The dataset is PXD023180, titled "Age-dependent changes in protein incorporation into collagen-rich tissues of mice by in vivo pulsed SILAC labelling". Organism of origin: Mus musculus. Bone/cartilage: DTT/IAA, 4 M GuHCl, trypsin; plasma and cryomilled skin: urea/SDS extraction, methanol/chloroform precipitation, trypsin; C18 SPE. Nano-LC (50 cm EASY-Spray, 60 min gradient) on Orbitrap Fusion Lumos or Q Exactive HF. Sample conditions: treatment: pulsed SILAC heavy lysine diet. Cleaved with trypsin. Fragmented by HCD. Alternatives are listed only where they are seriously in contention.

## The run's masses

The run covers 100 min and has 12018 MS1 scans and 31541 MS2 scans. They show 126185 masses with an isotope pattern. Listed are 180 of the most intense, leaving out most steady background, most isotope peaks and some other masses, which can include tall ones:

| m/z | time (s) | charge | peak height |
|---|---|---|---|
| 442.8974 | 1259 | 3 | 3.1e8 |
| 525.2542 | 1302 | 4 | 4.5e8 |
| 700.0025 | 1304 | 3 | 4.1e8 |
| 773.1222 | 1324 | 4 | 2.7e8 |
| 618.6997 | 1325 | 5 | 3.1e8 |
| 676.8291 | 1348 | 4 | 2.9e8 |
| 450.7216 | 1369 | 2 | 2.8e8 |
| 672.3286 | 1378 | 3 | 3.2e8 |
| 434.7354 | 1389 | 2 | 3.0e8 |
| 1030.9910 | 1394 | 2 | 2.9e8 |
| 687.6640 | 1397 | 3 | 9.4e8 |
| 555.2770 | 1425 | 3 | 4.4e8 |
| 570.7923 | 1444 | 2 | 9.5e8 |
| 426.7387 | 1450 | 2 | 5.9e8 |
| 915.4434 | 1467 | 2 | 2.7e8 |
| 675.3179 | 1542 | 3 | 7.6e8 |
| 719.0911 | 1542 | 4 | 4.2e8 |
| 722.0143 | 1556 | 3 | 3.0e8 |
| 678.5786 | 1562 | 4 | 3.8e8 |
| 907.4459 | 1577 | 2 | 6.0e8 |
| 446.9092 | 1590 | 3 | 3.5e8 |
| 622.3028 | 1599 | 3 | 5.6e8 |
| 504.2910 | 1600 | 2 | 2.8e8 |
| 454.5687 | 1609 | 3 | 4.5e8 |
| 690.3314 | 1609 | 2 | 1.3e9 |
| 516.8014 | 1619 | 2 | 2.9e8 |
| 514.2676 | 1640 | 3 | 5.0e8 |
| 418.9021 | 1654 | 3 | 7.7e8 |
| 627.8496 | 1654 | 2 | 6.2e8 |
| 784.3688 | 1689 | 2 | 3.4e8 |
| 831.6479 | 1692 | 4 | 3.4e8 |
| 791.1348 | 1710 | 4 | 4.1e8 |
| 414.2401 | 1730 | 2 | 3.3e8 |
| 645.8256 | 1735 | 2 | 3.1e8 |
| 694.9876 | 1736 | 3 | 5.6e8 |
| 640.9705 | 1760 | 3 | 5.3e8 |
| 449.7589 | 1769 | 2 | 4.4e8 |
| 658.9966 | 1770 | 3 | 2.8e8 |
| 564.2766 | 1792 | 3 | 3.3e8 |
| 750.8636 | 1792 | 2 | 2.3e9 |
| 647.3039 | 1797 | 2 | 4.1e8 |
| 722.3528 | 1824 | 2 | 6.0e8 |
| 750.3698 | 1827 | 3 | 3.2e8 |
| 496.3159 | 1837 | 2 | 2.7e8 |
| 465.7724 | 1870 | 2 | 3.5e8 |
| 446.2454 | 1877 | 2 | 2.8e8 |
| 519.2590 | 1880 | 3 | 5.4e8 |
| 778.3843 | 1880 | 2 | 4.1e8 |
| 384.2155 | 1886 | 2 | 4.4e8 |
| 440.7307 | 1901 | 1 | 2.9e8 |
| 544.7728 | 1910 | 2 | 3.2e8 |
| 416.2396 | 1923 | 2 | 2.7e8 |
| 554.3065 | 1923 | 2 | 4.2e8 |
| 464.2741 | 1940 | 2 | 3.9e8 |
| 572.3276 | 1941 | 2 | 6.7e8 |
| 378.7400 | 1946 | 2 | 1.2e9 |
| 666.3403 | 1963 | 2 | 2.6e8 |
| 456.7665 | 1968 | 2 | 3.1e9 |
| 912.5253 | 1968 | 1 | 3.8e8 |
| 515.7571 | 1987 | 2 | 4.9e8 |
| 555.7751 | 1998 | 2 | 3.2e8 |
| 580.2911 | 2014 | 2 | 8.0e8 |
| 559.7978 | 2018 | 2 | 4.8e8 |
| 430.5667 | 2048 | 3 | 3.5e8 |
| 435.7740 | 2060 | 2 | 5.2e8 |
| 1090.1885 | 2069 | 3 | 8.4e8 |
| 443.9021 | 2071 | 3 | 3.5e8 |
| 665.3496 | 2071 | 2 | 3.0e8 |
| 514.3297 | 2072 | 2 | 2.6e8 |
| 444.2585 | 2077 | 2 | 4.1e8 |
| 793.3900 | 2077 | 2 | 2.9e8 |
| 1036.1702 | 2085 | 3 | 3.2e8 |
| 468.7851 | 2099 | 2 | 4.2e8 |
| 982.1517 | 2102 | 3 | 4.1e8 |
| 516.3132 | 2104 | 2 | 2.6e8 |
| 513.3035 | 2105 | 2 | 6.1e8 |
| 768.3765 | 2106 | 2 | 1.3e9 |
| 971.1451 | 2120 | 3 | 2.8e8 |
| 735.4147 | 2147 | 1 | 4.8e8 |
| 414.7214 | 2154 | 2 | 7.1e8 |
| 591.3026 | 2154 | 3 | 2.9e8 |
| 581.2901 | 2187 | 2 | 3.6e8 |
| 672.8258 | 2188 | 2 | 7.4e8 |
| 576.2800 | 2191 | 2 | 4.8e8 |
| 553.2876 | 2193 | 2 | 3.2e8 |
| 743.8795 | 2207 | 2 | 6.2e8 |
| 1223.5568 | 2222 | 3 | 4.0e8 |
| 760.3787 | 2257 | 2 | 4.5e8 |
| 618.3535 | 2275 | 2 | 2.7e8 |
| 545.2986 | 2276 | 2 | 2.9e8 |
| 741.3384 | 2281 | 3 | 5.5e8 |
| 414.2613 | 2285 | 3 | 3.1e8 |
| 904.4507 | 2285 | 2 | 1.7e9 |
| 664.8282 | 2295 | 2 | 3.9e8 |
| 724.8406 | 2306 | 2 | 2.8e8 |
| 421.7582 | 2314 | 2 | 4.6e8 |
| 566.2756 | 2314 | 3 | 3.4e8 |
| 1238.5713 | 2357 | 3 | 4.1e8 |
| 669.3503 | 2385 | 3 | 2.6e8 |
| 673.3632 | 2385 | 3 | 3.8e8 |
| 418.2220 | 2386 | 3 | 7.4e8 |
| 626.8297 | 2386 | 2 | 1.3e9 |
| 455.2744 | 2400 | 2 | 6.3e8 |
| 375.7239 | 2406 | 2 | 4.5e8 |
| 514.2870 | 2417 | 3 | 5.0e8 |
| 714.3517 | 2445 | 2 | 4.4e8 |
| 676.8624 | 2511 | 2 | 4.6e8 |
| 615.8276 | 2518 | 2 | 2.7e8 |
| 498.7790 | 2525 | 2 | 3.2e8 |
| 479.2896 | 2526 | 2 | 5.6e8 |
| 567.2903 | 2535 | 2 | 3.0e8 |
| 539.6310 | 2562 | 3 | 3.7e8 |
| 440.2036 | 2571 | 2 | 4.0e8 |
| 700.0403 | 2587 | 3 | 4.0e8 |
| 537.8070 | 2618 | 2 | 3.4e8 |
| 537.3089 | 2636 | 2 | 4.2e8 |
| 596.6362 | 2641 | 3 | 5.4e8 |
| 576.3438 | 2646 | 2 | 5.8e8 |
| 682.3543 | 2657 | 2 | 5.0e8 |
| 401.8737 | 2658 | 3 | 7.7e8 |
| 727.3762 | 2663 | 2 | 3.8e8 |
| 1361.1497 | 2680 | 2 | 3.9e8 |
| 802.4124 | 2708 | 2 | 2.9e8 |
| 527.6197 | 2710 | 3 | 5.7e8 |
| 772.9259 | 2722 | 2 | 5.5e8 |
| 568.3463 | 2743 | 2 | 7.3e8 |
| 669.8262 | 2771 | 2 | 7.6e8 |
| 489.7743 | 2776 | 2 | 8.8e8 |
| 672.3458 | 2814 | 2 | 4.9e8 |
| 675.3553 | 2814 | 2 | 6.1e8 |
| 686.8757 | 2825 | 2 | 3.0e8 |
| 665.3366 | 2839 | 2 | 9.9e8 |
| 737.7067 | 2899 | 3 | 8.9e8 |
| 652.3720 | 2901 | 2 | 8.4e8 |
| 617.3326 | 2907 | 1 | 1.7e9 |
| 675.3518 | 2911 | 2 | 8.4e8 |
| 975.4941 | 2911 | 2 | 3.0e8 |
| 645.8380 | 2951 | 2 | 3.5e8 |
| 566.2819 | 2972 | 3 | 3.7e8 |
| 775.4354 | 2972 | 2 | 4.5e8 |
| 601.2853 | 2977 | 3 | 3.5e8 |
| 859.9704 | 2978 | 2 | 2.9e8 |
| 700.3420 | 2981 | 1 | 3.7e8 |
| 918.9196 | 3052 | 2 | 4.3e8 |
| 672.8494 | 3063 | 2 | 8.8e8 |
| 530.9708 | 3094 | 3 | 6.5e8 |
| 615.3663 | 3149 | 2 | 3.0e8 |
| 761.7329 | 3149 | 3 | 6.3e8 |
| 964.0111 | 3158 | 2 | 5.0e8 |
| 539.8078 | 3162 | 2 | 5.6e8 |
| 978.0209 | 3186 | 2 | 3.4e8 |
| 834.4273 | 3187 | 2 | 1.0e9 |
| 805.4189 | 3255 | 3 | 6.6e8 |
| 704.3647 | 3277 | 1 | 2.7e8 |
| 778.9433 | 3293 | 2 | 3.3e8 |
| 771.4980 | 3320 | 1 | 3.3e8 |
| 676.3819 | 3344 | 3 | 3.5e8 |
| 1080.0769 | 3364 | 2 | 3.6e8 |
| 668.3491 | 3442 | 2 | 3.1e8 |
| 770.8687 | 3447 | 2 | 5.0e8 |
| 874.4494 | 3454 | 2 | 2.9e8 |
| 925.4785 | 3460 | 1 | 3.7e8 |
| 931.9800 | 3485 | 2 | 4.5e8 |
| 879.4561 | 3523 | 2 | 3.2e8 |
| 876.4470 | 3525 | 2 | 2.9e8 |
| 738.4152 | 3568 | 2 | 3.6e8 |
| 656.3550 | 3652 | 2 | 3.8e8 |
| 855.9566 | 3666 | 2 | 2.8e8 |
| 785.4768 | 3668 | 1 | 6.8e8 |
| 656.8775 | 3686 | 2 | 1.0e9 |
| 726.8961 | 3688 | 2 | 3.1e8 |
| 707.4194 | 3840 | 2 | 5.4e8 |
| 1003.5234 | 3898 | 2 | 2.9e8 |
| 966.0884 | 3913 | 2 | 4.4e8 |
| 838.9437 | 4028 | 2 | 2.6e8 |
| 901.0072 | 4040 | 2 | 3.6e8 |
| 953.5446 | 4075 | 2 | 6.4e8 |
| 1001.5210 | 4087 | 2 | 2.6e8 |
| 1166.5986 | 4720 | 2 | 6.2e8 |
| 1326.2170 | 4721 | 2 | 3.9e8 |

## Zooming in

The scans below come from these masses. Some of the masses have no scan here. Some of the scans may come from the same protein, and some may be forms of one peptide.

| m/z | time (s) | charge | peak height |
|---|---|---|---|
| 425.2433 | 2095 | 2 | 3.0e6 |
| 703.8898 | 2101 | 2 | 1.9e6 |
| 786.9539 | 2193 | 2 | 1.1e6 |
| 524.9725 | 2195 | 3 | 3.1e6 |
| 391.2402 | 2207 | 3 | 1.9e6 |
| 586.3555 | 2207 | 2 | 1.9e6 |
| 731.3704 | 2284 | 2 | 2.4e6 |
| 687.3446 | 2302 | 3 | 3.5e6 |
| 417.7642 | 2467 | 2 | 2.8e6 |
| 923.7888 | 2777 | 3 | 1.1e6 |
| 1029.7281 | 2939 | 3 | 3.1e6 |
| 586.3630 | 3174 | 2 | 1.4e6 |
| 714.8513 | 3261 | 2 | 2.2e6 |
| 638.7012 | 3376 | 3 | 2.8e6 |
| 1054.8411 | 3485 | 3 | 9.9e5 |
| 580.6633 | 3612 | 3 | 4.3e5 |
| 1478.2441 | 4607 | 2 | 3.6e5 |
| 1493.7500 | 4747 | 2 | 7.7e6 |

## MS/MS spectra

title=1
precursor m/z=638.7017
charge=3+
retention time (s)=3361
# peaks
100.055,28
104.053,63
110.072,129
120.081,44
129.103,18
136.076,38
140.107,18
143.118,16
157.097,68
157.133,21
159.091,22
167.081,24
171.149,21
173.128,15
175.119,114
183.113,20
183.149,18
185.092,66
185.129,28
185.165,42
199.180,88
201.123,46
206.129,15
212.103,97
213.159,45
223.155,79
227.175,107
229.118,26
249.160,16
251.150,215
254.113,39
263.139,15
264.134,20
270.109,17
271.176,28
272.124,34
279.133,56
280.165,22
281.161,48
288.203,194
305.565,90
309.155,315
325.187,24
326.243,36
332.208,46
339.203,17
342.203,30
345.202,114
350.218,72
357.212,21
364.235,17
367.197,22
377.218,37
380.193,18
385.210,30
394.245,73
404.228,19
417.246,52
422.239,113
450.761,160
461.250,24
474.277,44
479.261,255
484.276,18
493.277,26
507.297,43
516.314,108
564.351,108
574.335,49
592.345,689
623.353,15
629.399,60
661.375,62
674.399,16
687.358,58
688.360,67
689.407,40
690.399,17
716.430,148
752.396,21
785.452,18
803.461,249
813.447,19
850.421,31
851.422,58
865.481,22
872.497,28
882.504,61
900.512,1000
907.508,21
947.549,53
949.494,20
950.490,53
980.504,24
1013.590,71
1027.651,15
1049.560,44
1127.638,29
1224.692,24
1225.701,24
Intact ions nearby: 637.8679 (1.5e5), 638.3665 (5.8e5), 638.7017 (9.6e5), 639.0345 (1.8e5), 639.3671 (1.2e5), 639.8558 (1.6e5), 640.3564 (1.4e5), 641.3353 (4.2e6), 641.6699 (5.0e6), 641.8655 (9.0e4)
Labelled peaks:
  288.203 y2
  175.119 y1
  394.245 y7(2+)
  104.053 imm(M)
  882.504 b8-NH3
  213.159 b2
  185.165 a2
  385.210 b7-NH3(2+)
  1127.638 b10
  271.176 y2-NH3
  674.399 y6
Putative peptide: VIMATNRIDILDSALLR (possible)

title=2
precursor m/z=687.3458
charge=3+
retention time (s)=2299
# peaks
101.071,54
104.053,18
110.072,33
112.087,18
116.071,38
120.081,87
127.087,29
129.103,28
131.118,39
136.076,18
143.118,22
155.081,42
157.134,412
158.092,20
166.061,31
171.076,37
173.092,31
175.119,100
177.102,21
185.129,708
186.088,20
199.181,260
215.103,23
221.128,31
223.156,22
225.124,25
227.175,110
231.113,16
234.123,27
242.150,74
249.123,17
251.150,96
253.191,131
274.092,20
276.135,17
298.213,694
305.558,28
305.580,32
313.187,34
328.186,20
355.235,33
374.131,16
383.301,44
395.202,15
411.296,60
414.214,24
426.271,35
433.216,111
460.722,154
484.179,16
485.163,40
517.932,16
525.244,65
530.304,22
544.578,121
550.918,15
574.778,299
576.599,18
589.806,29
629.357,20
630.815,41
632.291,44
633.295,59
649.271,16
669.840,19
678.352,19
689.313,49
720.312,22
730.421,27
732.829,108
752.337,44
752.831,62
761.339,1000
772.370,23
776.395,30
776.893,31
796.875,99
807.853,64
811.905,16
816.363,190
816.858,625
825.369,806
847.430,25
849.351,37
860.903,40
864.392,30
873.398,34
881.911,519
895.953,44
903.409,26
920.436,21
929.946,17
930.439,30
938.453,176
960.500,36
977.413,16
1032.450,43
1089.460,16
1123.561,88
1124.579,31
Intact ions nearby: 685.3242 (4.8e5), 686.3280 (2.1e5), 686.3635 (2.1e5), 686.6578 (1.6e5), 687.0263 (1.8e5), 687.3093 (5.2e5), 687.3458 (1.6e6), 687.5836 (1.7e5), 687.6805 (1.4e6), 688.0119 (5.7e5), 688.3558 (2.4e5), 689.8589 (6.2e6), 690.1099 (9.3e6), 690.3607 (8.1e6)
Labelled peaks:
  761.339 y14(2+)
  825.369 y15(2+)
  185.129 b2
  298.213 b3
  816.858 y15-NH3(2+)
  881.911 y16(2+)
  157.134 a2
  574.778 y10(2+)
  199.181 internal LL-CO
  816.363 y15-H2O(2+)
  938.453 y17(2+)
  460.722 y8(2+)
  433.216 y4
  227.175 internal LL
  732.829 y13(2+)
  175.119 y1
  1123.561 b11-NH3
  242.150 internal IQ
  525.244 y9(2+)
  752.831 y14-NH3(2+)
  411.296 b4
  633.295 y6
  101.071 imm(Q)
  689.313 y12(2+)
  632.291 y11(2+)
  383.301 a4
  752.337 y14-H2O(2+)
  1032.450 y9-NH3
  873.398 y16-NH3(2+)
  355.235 internal LIQ
  1124.579 b11-NH3 iso1
  930.439 y17-NH3(2+) iso1
  903.409 y8-NH3
  414.214 internal RAEG
  215.103 internal DV
  772.370 y7-NH3
  920.436 y8
  186.088 internal QG
  158.092 y1-NH3
  104.053 imm(M)
  112.087 imm(R-NH3)
  929.946 y17-NH3(2+)
  374.131 internal GSND
  395.202 y7(2+)
Putative peptide: ALLIQGSNDVEMRAEGNSR (confident)

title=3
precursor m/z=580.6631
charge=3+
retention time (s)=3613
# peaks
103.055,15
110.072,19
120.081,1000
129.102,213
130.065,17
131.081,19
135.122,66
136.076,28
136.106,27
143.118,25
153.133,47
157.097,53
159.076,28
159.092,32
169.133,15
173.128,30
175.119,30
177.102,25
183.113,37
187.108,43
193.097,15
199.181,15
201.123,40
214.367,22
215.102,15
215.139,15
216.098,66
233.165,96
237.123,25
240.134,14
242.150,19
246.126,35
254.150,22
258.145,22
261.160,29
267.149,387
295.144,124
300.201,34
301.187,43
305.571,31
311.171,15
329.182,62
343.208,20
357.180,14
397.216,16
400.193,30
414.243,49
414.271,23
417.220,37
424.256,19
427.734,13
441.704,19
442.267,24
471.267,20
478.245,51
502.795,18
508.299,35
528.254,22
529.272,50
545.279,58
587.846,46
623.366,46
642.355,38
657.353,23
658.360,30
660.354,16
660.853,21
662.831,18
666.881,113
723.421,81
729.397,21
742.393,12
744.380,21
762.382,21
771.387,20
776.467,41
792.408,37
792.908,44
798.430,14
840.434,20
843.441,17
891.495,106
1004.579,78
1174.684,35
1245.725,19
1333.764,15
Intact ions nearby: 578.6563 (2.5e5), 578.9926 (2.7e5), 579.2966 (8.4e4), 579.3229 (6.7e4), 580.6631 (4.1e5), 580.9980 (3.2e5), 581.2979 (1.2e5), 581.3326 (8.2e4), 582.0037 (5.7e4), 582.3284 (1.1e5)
Labelled peaks:
  120.081 imm(F)
  267.149 a2
  295.144 b2
  666.881 y12(2+)
  891.495 y7
  233.165 internal FL-CO
  723.421 y13(2+)
  1004.579 y8
  216.098 internal SAG
  135.122 y1-H2O
  329.182 internal LSAG
  529.272 y4
  414.243 y3
  153.133 y1
  587.846 y10(2+)
  623.366 y11(2+)
  776.467 y6
  201.123 internal LS
  642.355 y5
  183.113 internal LS-H2O
  1174.684 y10
  300.201 y2
  173.128 internal LS-CO
  261.160 internal FL
  159.076 internal SA
  136.106 y1-NH3
  1245.725 y11
  242.150 internal AGL
  131.081 internal SA-CO
  502.795 y8(2+)
  397.216 y3-NH3
Putative peptide: FFLSAGLIDK(+6.02)IDNFK(+6.02) (confident)

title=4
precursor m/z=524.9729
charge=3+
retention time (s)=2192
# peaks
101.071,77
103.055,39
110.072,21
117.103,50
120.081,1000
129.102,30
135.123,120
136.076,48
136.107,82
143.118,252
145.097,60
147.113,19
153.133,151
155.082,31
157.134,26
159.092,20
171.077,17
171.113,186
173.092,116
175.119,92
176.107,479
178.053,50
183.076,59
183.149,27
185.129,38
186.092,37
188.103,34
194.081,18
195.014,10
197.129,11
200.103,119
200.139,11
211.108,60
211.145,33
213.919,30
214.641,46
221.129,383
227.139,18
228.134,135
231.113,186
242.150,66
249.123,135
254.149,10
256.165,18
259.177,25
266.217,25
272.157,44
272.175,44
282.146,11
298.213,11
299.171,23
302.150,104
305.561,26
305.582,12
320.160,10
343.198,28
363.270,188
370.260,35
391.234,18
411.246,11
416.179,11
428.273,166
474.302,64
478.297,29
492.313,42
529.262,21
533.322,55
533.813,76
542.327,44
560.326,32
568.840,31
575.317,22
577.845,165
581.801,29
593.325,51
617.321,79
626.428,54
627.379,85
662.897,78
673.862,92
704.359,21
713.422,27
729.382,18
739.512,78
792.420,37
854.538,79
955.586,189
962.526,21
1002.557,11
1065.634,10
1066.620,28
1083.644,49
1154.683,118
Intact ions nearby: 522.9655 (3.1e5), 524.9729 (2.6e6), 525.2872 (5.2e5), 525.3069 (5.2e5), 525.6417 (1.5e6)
Labelled peaks:
  120.081 imm(F)
  221.129 a2
  143.118 internal AV-CO
  955.586 y8
  363.270 y3
  171.113 internal AV
  231.113 b2-H2O
  577.845 y10(2+)
  153.133 y1
  249.123 b2
  135.123 y1-H2O
  200.103 internal AQ
  1154.683 y10
  173.092 internal TA
  302.150 b3-H2O
  627.379 y11(2+)
  136.107 y1-NH3
  854.538 y7
  739.512 y6
  662.897 y12(2+)
  101.071 imm(Q)
  533.813 y9-NH3(2+)
  242.150 internal AVA
  474.302 y4-H2O
  145.097 internal TA-CO
  533.322 y9-H2O(2+)
  626.428 y5
  1083.644 y9
  542.327 y9(2+)
  272.157 internal TAV
  492.313 y4
  370.260 y6(2+)
  211.145 internal PL
  568.840 y10-H2O(2+)
  155.082 internal TA-H2O
  478.297 y8(2+)
  343.198 internal TAVA
  1066.620 y9-NH3
  183.149 internal PL-CO
  713.422 y13(2+)
  266.217 y2
  299.171 internal VAQ
  416.179 internal AQTD
  254.149 internal TAV-H2O
  320.160 b3
  1065.634 y9-H2O
Putative peptide: FTAVAQTDLK(+6.02)EPLK(+6.02) (confident)

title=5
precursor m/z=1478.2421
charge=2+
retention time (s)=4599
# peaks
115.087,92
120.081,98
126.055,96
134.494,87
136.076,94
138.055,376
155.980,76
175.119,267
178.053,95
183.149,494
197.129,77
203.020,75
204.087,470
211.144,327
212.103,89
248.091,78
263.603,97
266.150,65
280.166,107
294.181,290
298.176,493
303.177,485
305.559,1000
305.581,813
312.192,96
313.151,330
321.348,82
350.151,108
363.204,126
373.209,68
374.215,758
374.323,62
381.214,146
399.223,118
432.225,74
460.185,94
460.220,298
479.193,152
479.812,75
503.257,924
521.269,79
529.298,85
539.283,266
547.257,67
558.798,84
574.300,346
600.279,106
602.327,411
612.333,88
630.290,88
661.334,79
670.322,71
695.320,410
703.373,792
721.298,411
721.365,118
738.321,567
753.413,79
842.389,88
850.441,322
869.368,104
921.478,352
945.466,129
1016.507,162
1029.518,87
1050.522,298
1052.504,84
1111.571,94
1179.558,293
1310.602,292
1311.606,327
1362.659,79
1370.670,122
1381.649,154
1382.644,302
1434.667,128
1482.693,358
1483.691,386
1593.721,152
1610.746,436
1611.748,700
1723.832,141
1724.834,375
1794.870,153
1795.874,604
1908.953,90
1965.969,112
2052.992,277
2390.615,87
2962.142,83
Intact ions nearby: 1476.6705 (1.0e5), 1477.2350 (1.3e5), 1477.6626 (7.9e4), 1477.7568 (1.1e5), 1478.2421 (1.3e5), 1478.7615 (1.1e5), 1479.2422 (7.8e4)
Labelled peaks:
  503.257 y5
  703.373 y7
  374.215 y4
  1611.748 y15 iso1
  1795.874 y17 iso1
  298.176 internal PLS
  303.177 y3
  1610.746 y15
  602.327 y6
  1483.691 y14 iso1
  1724.834 y16 iso1
  1482.693 y14
  921.478 y9
  1311.606 y12 iso1
  850.441 y8
  1382.644 y13 iso1
  1050.522 y10
  1179.558 y11
  1310.602 y12
  294.181 b3-H2O
  175.119 y1
  1381.649 y13
  1794.870 y17
  1593.721 y15-NH3
  1723.832 y16
  945.466 y18-H2O(2+)
  399.223 internal TPLS
  280.166 internal PLS-H2O
  120.081 imm(F)
  312.192 b3
  753.413 b8-H2O
  197.129 b2-H2O
Putative peptide: ITPLSTGTMSGLAIQTAMEEAFTVEAGAR at M+2 (probable); else ITPLSTGTMSGLAIQ(+0.98)TAMEEAFTVEAGAR at M+1 (unlikely)
The 1 Da shift has two readings: isotope or deamidation.

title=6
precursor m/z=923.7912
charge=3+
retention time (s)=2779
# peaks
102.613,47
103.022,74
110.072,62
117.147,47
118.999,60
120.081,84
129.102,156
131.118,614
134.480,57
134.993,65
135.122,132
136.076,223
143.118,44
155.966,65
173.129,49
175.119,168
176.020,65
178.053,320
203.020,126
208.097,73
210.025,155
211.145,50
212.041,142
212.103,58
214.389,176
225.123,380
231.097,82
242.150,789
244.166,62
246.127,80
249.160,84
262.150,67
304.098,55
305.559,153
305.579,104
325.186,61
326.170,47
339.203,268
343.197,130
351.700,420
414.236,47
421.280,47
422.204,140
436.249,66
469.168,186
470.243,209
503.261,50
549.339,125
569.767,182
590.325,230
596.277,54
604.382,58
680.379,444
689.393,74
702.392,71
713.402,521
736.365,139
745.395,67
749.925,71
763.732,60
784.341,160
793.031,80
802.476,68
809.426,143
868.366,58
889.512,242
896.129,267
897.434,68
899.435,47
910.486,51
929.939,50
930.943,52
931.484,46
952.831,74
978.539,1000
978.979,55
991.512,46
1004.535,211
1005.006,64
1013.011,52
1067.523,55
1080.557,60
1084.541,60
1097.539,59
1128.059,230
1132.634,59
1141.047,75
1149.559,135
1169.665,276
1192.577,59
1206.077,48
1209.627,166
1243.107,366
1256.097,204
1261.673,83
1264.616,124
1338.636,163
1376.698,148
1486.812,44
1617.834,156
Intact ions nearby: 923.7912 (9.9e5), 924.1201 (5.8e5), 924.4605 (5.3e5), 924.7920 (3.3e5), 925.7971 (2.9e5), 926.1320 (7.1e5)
Labelled peaks:
  242.150 b2
  225.123 b2-NH3
  889.512 y8
  590.325 y5
  136.076 imm(Y)
  1004.535 y9
  1256.097 y22-NH3(2+)
  175.119 y1
  1617.834 y14
  1376.698 y12
  809.426 y14(2+)
  1149.559 y20(2+)
  343.197 b3
  1264.616 y22(2+)
  1261.673 y11
  1141.047 y20-NH3(2+)
  689.393 y6
  802.476 y7
  262.150 y2
  745.395 y13(2+)
  436.249 y8-H2O(2+)
  325.186 b3-H2O
  1132.634 y10
  1097.539 y19-NH3(2+)
  1013.011 y17(2+)
  326.170 b3-NH3
  931.484 y16(2+)
Putative peptide: LQTESGEYSR(+0.98)QLDEKDSLVSQLSR (probable)

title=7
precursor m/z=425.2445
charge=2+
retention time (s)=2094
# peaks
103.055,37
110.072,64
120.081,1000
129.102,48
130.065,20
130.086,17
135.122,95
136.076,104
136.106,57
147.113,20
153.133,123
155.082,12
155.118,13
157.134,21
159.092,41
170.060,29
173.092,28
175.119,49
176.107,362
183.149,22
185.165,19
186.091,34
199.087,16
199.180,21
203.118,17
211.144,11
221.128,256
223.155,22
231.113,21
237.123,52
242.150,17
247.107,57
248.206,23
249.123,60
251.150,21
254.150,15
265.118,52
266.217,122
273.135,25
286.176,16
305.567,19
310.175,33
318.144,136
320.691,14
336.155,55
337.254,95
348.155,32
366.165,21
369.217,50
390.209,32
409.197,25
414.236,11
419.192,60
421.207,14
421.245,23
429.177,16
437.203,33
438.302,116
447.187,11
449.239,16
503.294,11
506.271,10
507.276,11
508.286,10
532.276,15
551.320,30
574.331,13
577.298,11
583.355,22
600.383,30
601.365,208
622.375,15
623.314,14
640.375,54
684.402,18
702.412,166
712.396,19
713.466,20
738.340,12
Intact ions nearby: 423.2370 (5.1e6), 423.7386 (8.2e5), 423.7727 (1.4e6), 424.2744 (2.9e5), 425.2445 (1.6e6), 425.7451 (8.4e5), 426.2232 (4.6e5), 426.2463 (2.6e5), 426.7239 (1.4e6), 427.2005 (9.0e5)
Labelled peaks:
  120.081 imm(F)
  221.128 a2
  601.365 y5
  702.412 y6
  318.144 internal YTA-H2O
  153.133 y1
  266.217 y2
  438.302 y4
  136.076 imm(Y)
  337.254 y3
  135.122 y1-H2O
  249.123 b2
  136.106 y1-NH3
  247.107 internal TY-H2O
  336.155 internal YTA
  237.123 internal TY-CO
  265.118 internal TY
  437.203 internal TYTA
  348.155 internal TYT-H2O
  173.092 internal TA
  248.206 y2-H2O
  583.355 y5-H2O
  366.165 internal TYT
  231.113 b2-H2O
  684.402 y6-H2O
  286.176 internal TAL
  449.239 internal YTAL
  155.082 internal TA-H2O
  211.144 y4-NH3(2+)
Putative peptide: FTYTALK(+6.02) (confident)

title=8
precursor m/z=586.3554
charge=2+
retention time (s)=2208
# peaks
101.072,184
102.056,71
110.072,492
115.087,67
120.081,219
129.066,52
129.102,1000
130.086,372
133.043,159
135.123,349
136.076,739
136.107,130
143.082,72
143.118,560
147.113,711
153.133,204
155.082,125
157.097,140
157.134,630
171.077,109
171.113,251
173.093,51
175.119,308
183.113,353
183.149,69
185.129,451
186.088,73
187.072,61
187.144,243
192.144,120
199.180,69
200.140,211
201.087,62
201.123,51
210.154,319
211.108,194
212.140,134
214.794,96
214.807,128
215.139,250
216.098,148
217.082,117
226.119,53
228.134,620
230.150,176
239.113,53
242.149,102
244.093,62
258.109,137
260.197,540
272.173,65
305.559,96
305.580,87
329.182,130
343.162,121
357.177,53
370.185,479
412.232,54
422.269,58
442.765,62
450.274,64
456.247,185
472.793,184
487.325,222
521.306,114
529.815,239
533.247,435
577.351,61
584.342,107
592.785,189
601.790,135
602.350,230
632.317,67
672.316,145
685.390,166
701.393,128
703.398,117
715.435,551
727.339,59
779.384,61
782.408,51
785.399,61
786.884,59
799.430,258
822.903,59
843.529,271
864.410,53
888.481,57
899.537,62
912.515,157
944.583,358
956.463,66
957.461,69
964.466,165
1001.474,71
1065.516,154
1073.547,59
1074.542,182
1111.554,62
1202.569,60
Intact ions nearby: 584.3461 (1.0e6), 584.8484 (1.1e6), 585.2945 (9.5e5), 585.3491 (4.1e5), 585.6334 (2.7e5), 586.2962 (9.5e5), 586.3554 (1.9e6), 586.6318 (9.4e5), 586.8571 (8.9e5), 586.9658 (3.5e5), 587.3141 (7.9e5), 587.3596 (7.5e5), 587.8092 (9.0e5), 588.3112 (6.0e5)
Labelled peaks:
  129.102 y1-H2O
  147.113 y1
  228.134 b2
  715.435 y6
  260.197 y2
  130.086 y1-NH3
  944.583 y8
  843.529 y7
  799.430 b7
  529.815 y9(2+)
  602.350 y5
  487.325 y4
  200.140 a2
  211.108 b2-NH3
  456.247 internal LDNI
  472.793 y8(2+)
  685.390 b6
  912.515 b8
  329.182 b3
  343.162 internal LDN
  521.306 y9-NH3(2+)
  584.342 y5-H2O
  577.351 parent-H2O(2+)
  422.269 y7(2+)
  782.408 b7-NH3
Putative peptide: LNTKLDNILK (confident)

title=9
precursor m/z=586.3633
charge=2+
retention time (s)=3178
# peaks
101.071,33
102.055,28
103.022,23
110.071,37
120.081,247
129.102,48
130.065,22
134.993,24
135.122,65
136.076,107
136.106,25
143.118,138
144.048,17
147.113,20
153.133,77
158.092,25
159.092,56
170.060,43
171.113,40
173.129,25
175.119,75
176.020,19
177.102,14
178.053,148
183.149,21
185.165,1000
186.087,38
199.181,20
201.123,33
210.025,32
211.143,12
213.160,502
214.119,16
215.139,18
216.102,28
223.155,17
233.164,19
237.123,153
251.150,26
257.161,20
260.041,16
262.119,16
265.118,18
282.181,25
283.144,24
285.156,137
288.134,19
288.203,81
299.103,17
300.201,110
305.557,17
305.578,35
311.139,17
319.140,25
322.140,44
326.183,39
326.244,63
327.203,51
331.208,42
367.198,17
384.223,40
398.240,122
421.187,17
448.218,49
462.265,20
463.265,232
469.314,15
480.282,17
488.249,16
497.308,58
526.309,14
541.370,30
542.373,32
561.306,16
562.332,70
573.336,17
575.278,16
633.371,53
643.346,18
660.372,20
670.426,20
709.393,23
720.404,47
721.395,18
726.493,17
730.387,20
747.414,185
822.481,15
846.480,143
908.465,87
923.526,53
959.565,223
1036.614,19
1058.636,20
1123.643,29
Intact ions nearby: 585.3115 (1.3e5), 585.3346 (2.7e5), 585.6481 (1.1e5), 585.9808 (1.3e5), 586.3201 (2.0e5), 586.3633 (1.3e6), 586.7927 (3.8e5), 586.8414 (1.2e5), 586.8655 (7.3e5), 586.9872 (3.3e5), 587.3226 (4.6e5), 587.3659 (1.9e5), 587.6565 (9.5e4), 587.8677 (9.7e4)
Labelled peaks:
  185.165 a2
  213.160 b2
  120.081 imm(F)
  463.265 y3
  959.565 y8
  747.414 y6
  846.480 y7
  143.118 internal AV-CO
  285.156 internal VNA
  398.240 internal LVNA
  300.201 y2
  136.076 imm(Y)
  153.133 y1
  562.332 y4
  135.122 y1-H2O
  326.244 b3
  633.371 y5
  327.203 internal LVN
  448.218 internal NAVY
  171.113 internal AV
  384.223 internal VNAV
  186.087 internal NA
  158.092 internal NA-CO
  136.106 y1-NH3
  283.144 internal YF-CO
  730.387 y6-NH3
  1058.636 y9
  311.139 internal YF
  480.282 y8(2+)
  214.119 internal VN
Putative peptide: LVLVNAVYFK(+6.02) (confident)

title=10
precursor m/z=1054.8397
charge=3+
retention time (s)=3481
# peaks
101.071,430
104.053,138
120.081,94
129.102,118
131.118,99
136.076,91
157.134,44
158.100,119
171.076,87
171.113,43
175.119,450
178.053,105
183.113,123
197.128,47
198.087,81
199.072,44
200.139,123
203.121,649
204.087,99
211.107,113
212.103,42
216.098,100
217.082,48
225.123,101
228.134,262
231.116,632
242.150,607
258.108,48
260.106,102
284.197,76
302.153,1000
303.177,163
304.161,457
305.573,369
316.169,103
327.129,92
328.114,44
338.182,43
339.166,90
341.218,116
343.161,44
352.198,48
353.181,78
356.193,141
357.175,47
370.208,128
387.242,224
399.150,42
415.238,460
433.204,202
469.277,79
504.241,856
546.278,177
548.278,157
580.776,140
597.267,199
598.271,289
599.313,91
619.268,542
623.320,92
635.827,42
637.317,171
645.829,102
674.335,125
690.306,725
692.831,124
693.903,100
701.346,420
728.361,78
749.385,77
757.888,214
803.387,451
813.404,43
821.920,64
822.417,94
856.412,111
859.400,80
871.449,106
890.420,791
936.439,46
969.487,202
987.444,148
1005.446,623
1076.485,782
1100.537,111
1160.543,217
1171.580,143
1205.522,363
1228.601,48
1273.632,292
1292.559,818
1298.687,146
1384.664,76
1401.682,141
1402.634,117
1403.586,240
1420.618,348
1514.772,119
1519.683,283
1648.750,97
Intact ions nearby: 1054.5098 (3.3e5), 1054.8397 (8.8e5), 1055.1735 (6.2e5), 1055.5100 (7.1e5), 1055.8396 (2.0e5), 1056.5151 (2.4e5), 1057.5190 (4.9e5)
Labelled peaks:
  302.153 b3
  504.241 y4
  1292.559 y12
  890.420 y8
  1076.485 y10
  690.306 y6
  203.121 a2
  231.116 b2
  1005.446 y9
  242.150 internal LQ
  619.268 y5
  415.238 b4
  304.161 y2
  175.119 y1
  101.071 imm(Q)
  701.346 b12(2+)
  1205.522 y11
  1420.618 y13
  1273.632 b11
  1519.683 y14
  228.134 internal QV
  1403.586 y13-NH3
  387.242 a4
  1160.543 b10
  757.888 b13(2+)
  433.204 y3
  546.278 b5
  637.317 b11(2+)
  987.444 y9-H2O
  356.193 internal QVQ
  1401.682 b12
  580.776 b10(2+)
  104.053 imm(M)
  370.208 internal QLQ
  674.335 b6
  692.831 b12-NH3(2+)
  200.139 internal QV-CO
  1514.772 b13
  341.218 internal LQV
  871.449 b15(2+)
  316.169 internal ALM
  260.106 internal MQ
  216.098 internal QS
  822.417 b14(2+) iso1
  198.087 internal QS-H2O
  469.277 internal QLQV
  284.197 internal VAL
  1384.664 b12-NH3
  821.920 b14(2+)
  217.082 internal SE
  258.108 internal QE
  357.175 internal DLQ
  936.439 y17-NH3(2+)
  199.072 internal SE-H2O
  343.161 internal NDL
  171.113 internal VA
  813.404 b14-NH3(2+)
Putative peptide: MVALMQEKNDLQLQVQSEADSLADAEER at M+1 (probable)

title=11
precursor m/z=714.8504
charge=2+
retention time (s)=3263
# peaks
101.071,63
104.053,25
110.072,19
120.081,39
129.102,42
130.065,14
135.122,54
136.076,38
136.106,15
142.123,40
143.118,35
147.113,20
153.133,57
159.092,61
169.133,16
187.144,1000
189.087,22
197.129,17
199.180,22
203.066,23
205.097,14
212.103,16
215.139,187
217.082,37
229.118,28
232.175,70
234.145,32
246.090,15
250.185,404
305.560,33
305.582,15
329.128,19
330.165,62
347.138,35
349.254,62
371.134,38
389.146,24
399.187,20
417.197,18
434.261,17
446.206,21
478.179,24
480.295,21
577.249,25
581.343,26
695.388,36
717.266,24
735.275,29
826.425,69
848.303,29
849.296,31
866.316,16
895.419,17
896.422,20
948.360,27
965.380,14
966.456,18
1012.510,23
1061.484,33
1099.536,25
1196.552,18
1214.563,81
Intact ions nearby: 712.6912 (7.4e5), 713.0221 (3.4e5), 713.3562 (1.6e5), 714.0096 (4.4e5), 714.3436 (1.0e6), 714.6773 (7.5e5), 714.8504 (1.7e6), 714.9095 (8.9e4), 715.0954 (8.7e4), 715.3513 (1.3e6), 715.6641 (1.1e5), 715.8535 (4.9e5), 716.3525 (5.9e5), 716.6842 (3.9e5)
Labelled peaks:
  187.144 a2
  250.185 y2
  215.139 b2
  1214.563 y10
  232.175 y2-H2O
  826.425 y7
  349.254 y3
  330.165 b3
  159.092 imm(W)
  153.133 y1
  135.122 y1-H2O
  371.134 internal DSW-H2O
  695.388 y6
  347.138 internal MNT
  229.118 internal ID
  581.343 y5
  1099.536 y9
  104.053 imm(M)
  389.146 internal DSW
  478.179 internal MNTM
  1012.510 y8
  203.066 internal DS
  480.295 y4
  446.206 internal NTMV
  399.187 b4-H2O
  329.128 internal MNT-H2O
  417.197 b4
  1196.552 y10-H2O
  197.129 b2-H2O
  136.106 y1-NH3
  246.090 internal MN
Putative peptide: TIDSWMNTMVPK(+6.02) (confident)

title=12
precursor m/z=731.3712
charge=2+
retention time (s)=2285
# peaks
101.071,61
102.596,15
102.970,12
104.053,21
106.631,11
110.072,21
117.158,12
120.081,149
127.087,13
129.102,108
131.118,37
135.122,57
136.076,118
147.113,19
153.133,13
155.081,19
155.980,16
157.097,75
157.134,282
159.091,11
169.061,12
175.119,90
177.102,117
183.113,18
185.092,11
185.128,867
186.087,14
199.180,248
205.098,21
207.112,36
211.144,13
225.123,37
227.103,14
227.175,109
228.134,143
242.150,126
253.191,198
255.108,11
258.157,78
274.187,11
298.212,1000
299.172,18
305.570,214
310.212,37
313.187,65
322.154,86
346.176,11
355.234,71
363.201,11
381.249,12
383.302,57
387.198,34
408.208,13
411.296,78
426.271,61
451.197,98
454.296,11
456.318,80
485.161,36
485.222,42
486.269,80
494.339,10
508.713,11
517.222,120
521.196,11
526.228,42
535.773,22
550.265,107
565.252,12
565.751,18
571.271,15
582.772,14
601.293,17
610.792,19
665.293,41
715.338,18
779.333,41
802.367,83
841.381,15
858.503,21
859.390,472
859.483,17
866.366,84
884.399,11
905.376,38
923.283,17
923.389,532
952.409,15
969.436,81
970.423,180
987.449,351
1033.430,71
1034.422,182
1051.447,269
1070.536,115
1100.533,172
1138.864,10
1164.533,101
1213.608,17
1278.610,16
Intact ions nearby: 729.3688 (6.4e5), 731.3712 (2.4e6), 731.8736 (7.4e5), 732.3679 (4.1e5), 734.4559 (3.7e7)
Against scan 2, this peptide measures about 598.29 Da lighter. Recurring here: scan 2's b2, b3, b4 and y1. Shifted by that mass, divided by the ion's charge: that scan's y8 to 322.154 (y2 here), y15(2+) to 526.228 (y9(2+) here), y16(2+) to 582.772 (y10(2+) here).
Labelled peaks:
  298.212 b3
  185.128 b2
  923.389 y8
  859.390 y8-CH4SO
  987.449 y9-CH4SO
  157.134 a2
  1051.447 y9
  199.180 internal LL-CO
  1034.422 y9-NH3
  1100.533 y10-CH4SO
  242.150 internal IQ
  517.222 y9-H2O(2+)
  227.175 internal LL
  550.265 y4
  1164.533 y10
  451.197 y3
  175.119 y1
  322.154 y2
  866.366 y7
  802.367 y7-CH4SO
  486.269 y4-CH4SO
  411.296 b4
  258.157 y2-CH4SO
  355.234 internal LIQ
  1033.430 y9-H2O
  101.071 imm(Q)
  383.302 a4
  526.228 y9(2+)
  779.333 y6
  665.293 y5
  905.376 y8-H2O
  387.198 y3-CH4SO
  104.053 imm(M)
  299.172 internal IQG
  715.338 y6-CH4SO
  1213.608 y11-CH4SO
  601.293 y5-CH4SO
  582.772 y10(2+)
  186.087 internal QG
Putative peptide: ALLIQGSNDVEM(+15.99)R (confident)

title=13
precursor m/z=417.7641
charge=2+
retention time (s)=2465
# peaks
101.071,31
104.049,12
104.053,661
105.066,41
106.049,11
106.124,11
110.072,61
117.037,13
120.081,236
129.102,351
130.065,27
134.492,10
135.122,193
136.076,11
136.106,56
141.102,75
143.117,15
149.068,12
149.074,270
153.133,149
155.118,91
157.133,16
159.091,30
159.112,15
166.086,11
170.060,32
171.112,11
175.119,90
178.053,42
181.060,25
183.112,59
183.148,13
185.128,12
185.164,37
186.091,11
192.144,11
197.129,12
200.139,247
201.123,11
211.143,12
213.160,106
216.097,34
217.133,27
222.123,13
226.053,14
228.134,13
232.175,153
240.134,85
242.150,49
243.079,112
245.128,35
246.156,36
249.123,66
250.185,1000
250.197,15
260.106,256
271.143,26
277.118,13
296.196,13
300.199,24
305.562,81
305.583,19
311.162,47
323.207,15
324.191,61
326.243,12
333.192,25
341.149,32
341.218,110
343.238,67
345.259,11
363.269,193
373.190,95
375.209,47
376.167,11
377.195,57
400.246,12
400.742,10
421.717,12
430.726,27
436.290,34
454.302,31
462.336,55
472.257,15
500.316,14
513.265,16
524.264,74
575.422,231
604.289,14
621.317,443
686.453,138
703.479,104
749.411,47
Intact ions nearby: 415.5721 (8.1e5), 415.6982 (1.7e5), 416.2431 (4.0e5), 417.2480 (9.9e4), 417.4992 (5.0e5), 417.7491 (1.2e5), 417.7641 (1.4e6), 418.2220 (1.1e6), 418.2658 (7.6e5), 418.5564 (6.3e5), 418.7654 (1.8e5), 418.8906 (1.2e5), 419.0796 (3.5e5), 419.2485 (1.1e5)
Labelled peaks:
  250.185 y2
  104.053 imm(M)
  260.106 b2
  575.422 y5
  135.122 y1-H2O
  363.269 y3
  232.175 y2-H2O
  153.133 y1
  686.453 y6-NH3
  243.079 b2-NH3
  341.218 internal QLV
  213.160 internal LV
  703.479 y6
  373.190 b3
  136.106 y1-NH3
  462.336 y4
  242.150 internal QL
  185.164 internal LV-CO
  454.302 internal QLVL
  101.071 imm(Q)
  472.257 b4
  183.148 internal LP-CO
  326.243 internal LVL
  211.143 internal LP
  345.259 y3-H2O
Putative peptide: MQLVLPK(+6.02) (confident)

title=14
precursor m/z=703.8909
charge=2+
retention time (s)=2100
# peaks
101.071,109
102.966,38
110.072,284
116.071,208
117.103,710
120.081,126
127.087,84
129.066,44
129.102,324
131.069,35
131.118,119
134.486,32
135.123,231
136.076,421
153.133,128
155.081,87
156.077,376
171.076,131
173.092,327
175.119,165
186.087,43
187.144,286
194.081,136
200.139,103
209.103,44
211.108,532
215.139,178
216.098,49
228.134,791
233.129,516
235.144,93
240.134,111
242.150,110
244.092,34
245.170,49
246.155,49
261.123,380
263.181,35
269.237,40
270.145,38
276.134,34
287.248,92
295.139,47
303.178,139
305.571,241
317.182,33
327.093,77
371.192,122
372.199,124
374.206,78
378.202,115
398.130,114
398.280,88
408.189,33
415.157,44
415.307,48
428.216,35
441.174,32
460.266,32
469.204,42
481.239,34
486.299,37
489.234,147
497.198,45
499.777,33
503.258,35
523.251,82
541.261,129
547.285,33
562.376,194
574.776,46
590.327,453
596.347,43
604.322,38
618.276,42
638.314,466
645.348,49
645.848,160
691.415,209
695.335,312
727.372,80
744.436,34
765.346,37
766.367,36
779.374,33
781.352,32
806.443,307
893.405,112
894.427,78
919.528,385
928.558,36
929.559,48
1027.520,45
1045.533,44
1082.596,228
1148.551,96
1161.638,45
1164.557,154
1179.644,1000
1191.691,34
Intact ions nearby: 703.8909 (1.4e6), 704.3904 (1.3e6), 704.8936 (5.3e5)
Labelled peaks:
  1179.644 y9
  228.134 b2
  211.108 b2-NH3
  590.327 y9(2+)
  136.076 imm(Y)
  919.528 y7
  806.443 y6
  135.123 y1-H2O
  1082.596 y8
  691.415 y5
  562.376 y4
  645.848 y10-NH3(2+)
  489.234 internal PYLD
  153.133 y1
  120.081 imm(F)
  101.071 imm(Q)
  200.139 a2
  287.248 y2
  398.280 y3-NH3
  374.206 internal PYL
  645.348 y10-H2O(2+)
  415.307 y3
  1161.638 y9-H2O
  618.276 internal PYLDE
  269.237 y2-H2O
  765.346 internal PYLDEF
  460.266 y7(2+)
Putative peptide: VQPYLDEFQK(+6.02)K(+6.02) (confident)

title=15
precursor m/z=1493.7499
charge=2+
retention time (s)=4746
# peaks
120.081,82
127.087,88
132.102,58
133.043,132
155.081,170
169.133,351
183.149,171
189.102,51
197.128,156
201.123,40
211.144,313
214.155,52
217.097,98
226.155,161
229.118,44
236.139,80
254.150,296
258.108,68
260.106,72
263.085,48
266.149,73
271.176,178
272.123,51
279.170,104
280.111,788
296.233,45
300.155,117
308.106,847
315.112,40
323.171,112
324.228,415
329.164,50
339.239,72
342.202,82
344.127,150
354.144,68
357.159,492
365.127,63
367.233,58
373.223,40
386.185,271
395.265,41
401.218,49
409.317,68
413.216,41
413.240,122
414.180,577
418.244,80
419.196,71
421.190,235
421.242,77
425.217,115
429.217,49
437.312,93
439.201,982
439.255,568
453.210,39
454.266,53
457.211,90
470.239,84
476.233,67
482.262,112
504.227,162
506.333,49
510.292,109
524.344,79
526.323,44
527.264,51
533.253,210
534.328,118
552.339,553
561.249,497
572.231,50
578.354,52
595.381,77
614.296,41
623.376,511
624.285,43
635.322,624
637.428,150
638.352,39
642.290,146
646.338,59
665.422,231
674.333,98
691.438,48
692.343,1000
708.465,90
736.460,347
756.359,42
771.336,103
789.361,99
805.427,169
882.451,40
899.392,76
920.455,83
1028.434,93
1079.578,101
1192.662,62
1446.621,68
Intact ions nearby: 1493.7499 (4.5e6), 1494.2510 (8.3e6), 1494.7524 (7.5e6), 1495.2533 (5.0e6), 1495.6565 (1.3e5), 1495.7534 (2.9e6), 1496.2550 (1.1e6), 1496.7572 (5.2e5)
Labelled peaks:
  692.343 y6
  439.201 y3
  635.322 y5
  414.180 internal GPVC(+57.02)
  439.255 internal PIID
  552.339 b5
  623.376 internal PIIDIA
  357.159 internal PVC(+57.02)
  324.228 b3
  736.460 b7
  211.144 b2
  254.150 internal GPV
  421.190 y3-H2O
  665.422 b6
  183.149 a2
  805.427 y7
  504.227 internal PVC(+57.02)F
  344.127 internal PMD
  637.428 a6
  133.043 imm(C(cam))
  413.240 internal IDIA
  534.328 b5-H2O
  300.155 internal DIA
  279.170 y2
  1079.578 b10
  437.312 b4
  708.465 a7
  457.211 internal PMDI
  920.455 y8
  120.081 imm(F)
  342.202 internal IID
  524.344 a5
  419.196 internal FGVD
  258.108 internal GAE
  409.317 a4
  1192.662 b11
  132.102 y1
  367.233 internal IGPV
  272.123 internal GVD
  296.233 a3
  413.216 internal IAPM
Putative peptide: LPIIDIAPMDIGGAEQEFGVDIGPVC(+57.02)FL (confident)

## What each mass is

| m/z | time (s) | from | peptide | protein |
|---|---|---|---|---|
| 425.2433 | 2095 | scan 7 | FTYTALK(+6.02) | Col2a1 |
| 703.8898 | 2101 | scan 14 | VQPYLDEFQK(+6.02)K(+6.02) | Apoa1 |
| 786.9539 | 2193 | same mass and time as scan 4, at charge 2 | FTAVAQTDLK(+6.02)EPLK(+6.02) | Serpine2 |
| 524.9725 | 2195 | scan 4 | FTAVAQTDLK(+6.02)EPLK(+6.02) | Serpine2 |
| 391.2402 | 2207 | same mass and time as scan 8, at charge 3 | LNTKLDNILK | Matn3 |
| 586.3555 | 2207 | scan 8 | LNTKLDNILK | Matn3 |
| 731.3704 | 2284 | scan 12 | ALLIQGSNDVEM(+15.99)R | Col2a1 |
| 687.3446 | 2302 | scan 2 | ALLIQGSNDVEMRAEGNSR | Col2a1 |
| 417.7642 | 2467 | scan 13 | MQLVLPK(+6.02) | Serpine2 |
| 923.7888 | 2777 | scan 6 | LQTESGEYSR(+0.98)QLDEKDSLVSQLSR | Myh1 |
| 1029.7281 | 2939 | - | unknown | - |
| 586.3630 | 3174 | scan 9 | LVLVNAVYFK(+6.02) | Serpine2 (or a close relative) |
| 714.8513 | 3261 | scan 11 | TIDSWMNTMVPK(+6.02) | Serpine2 |
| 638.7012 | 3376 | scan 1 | VIMATNRIDILDSALLR (uncertain) | Psmc5, if the peptide is right |
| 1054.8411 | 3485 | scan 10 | MVALMQEKNDLQLQVQSEADSLADAEER at M+1 | Myh1 |
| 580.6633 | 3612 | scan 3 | FFLSAGLIDK(+6.02)IDNFK(+6.02) | Tmem43 |
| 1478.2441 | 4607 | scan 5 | ITPLSTGTMSGLAIQTAMEEAFTVEAGAR at M+2 | Matn3 |
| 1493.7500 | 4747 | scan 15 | LPIIDIAPMDIGGAEQEFGVDIGPVC(+57.02)FL | Col2a1 |

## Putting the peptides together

- Scans 2, 7, 12 and 15: 4 peptides of Collagen alpha-1(II) chain (Col2a1, P28481). These scans cover residues 1410-1435 and 1460-1487 of its 1487 residues.
- Scans 4, 9, 11 and 13: 4 peptides of Glia-derived nexin (Serpine2, Q07235). These scans cover residues 181-190, 276-287 and 289-309 of its 397 residues. 1 of the peptides could also come from a close relative.
- Scans 5 and 8: 2 peptides of Matrilin-3 (Matn3, O35701). These scans cover residues 148-176 and 460-469 of its 481 residues.
- Scans 6 and 10: 2 peptides of Myosin-1 (Myh1, Q5SX40). These scans cover residues 884-911 and 1287-1310 of its 1942 residues.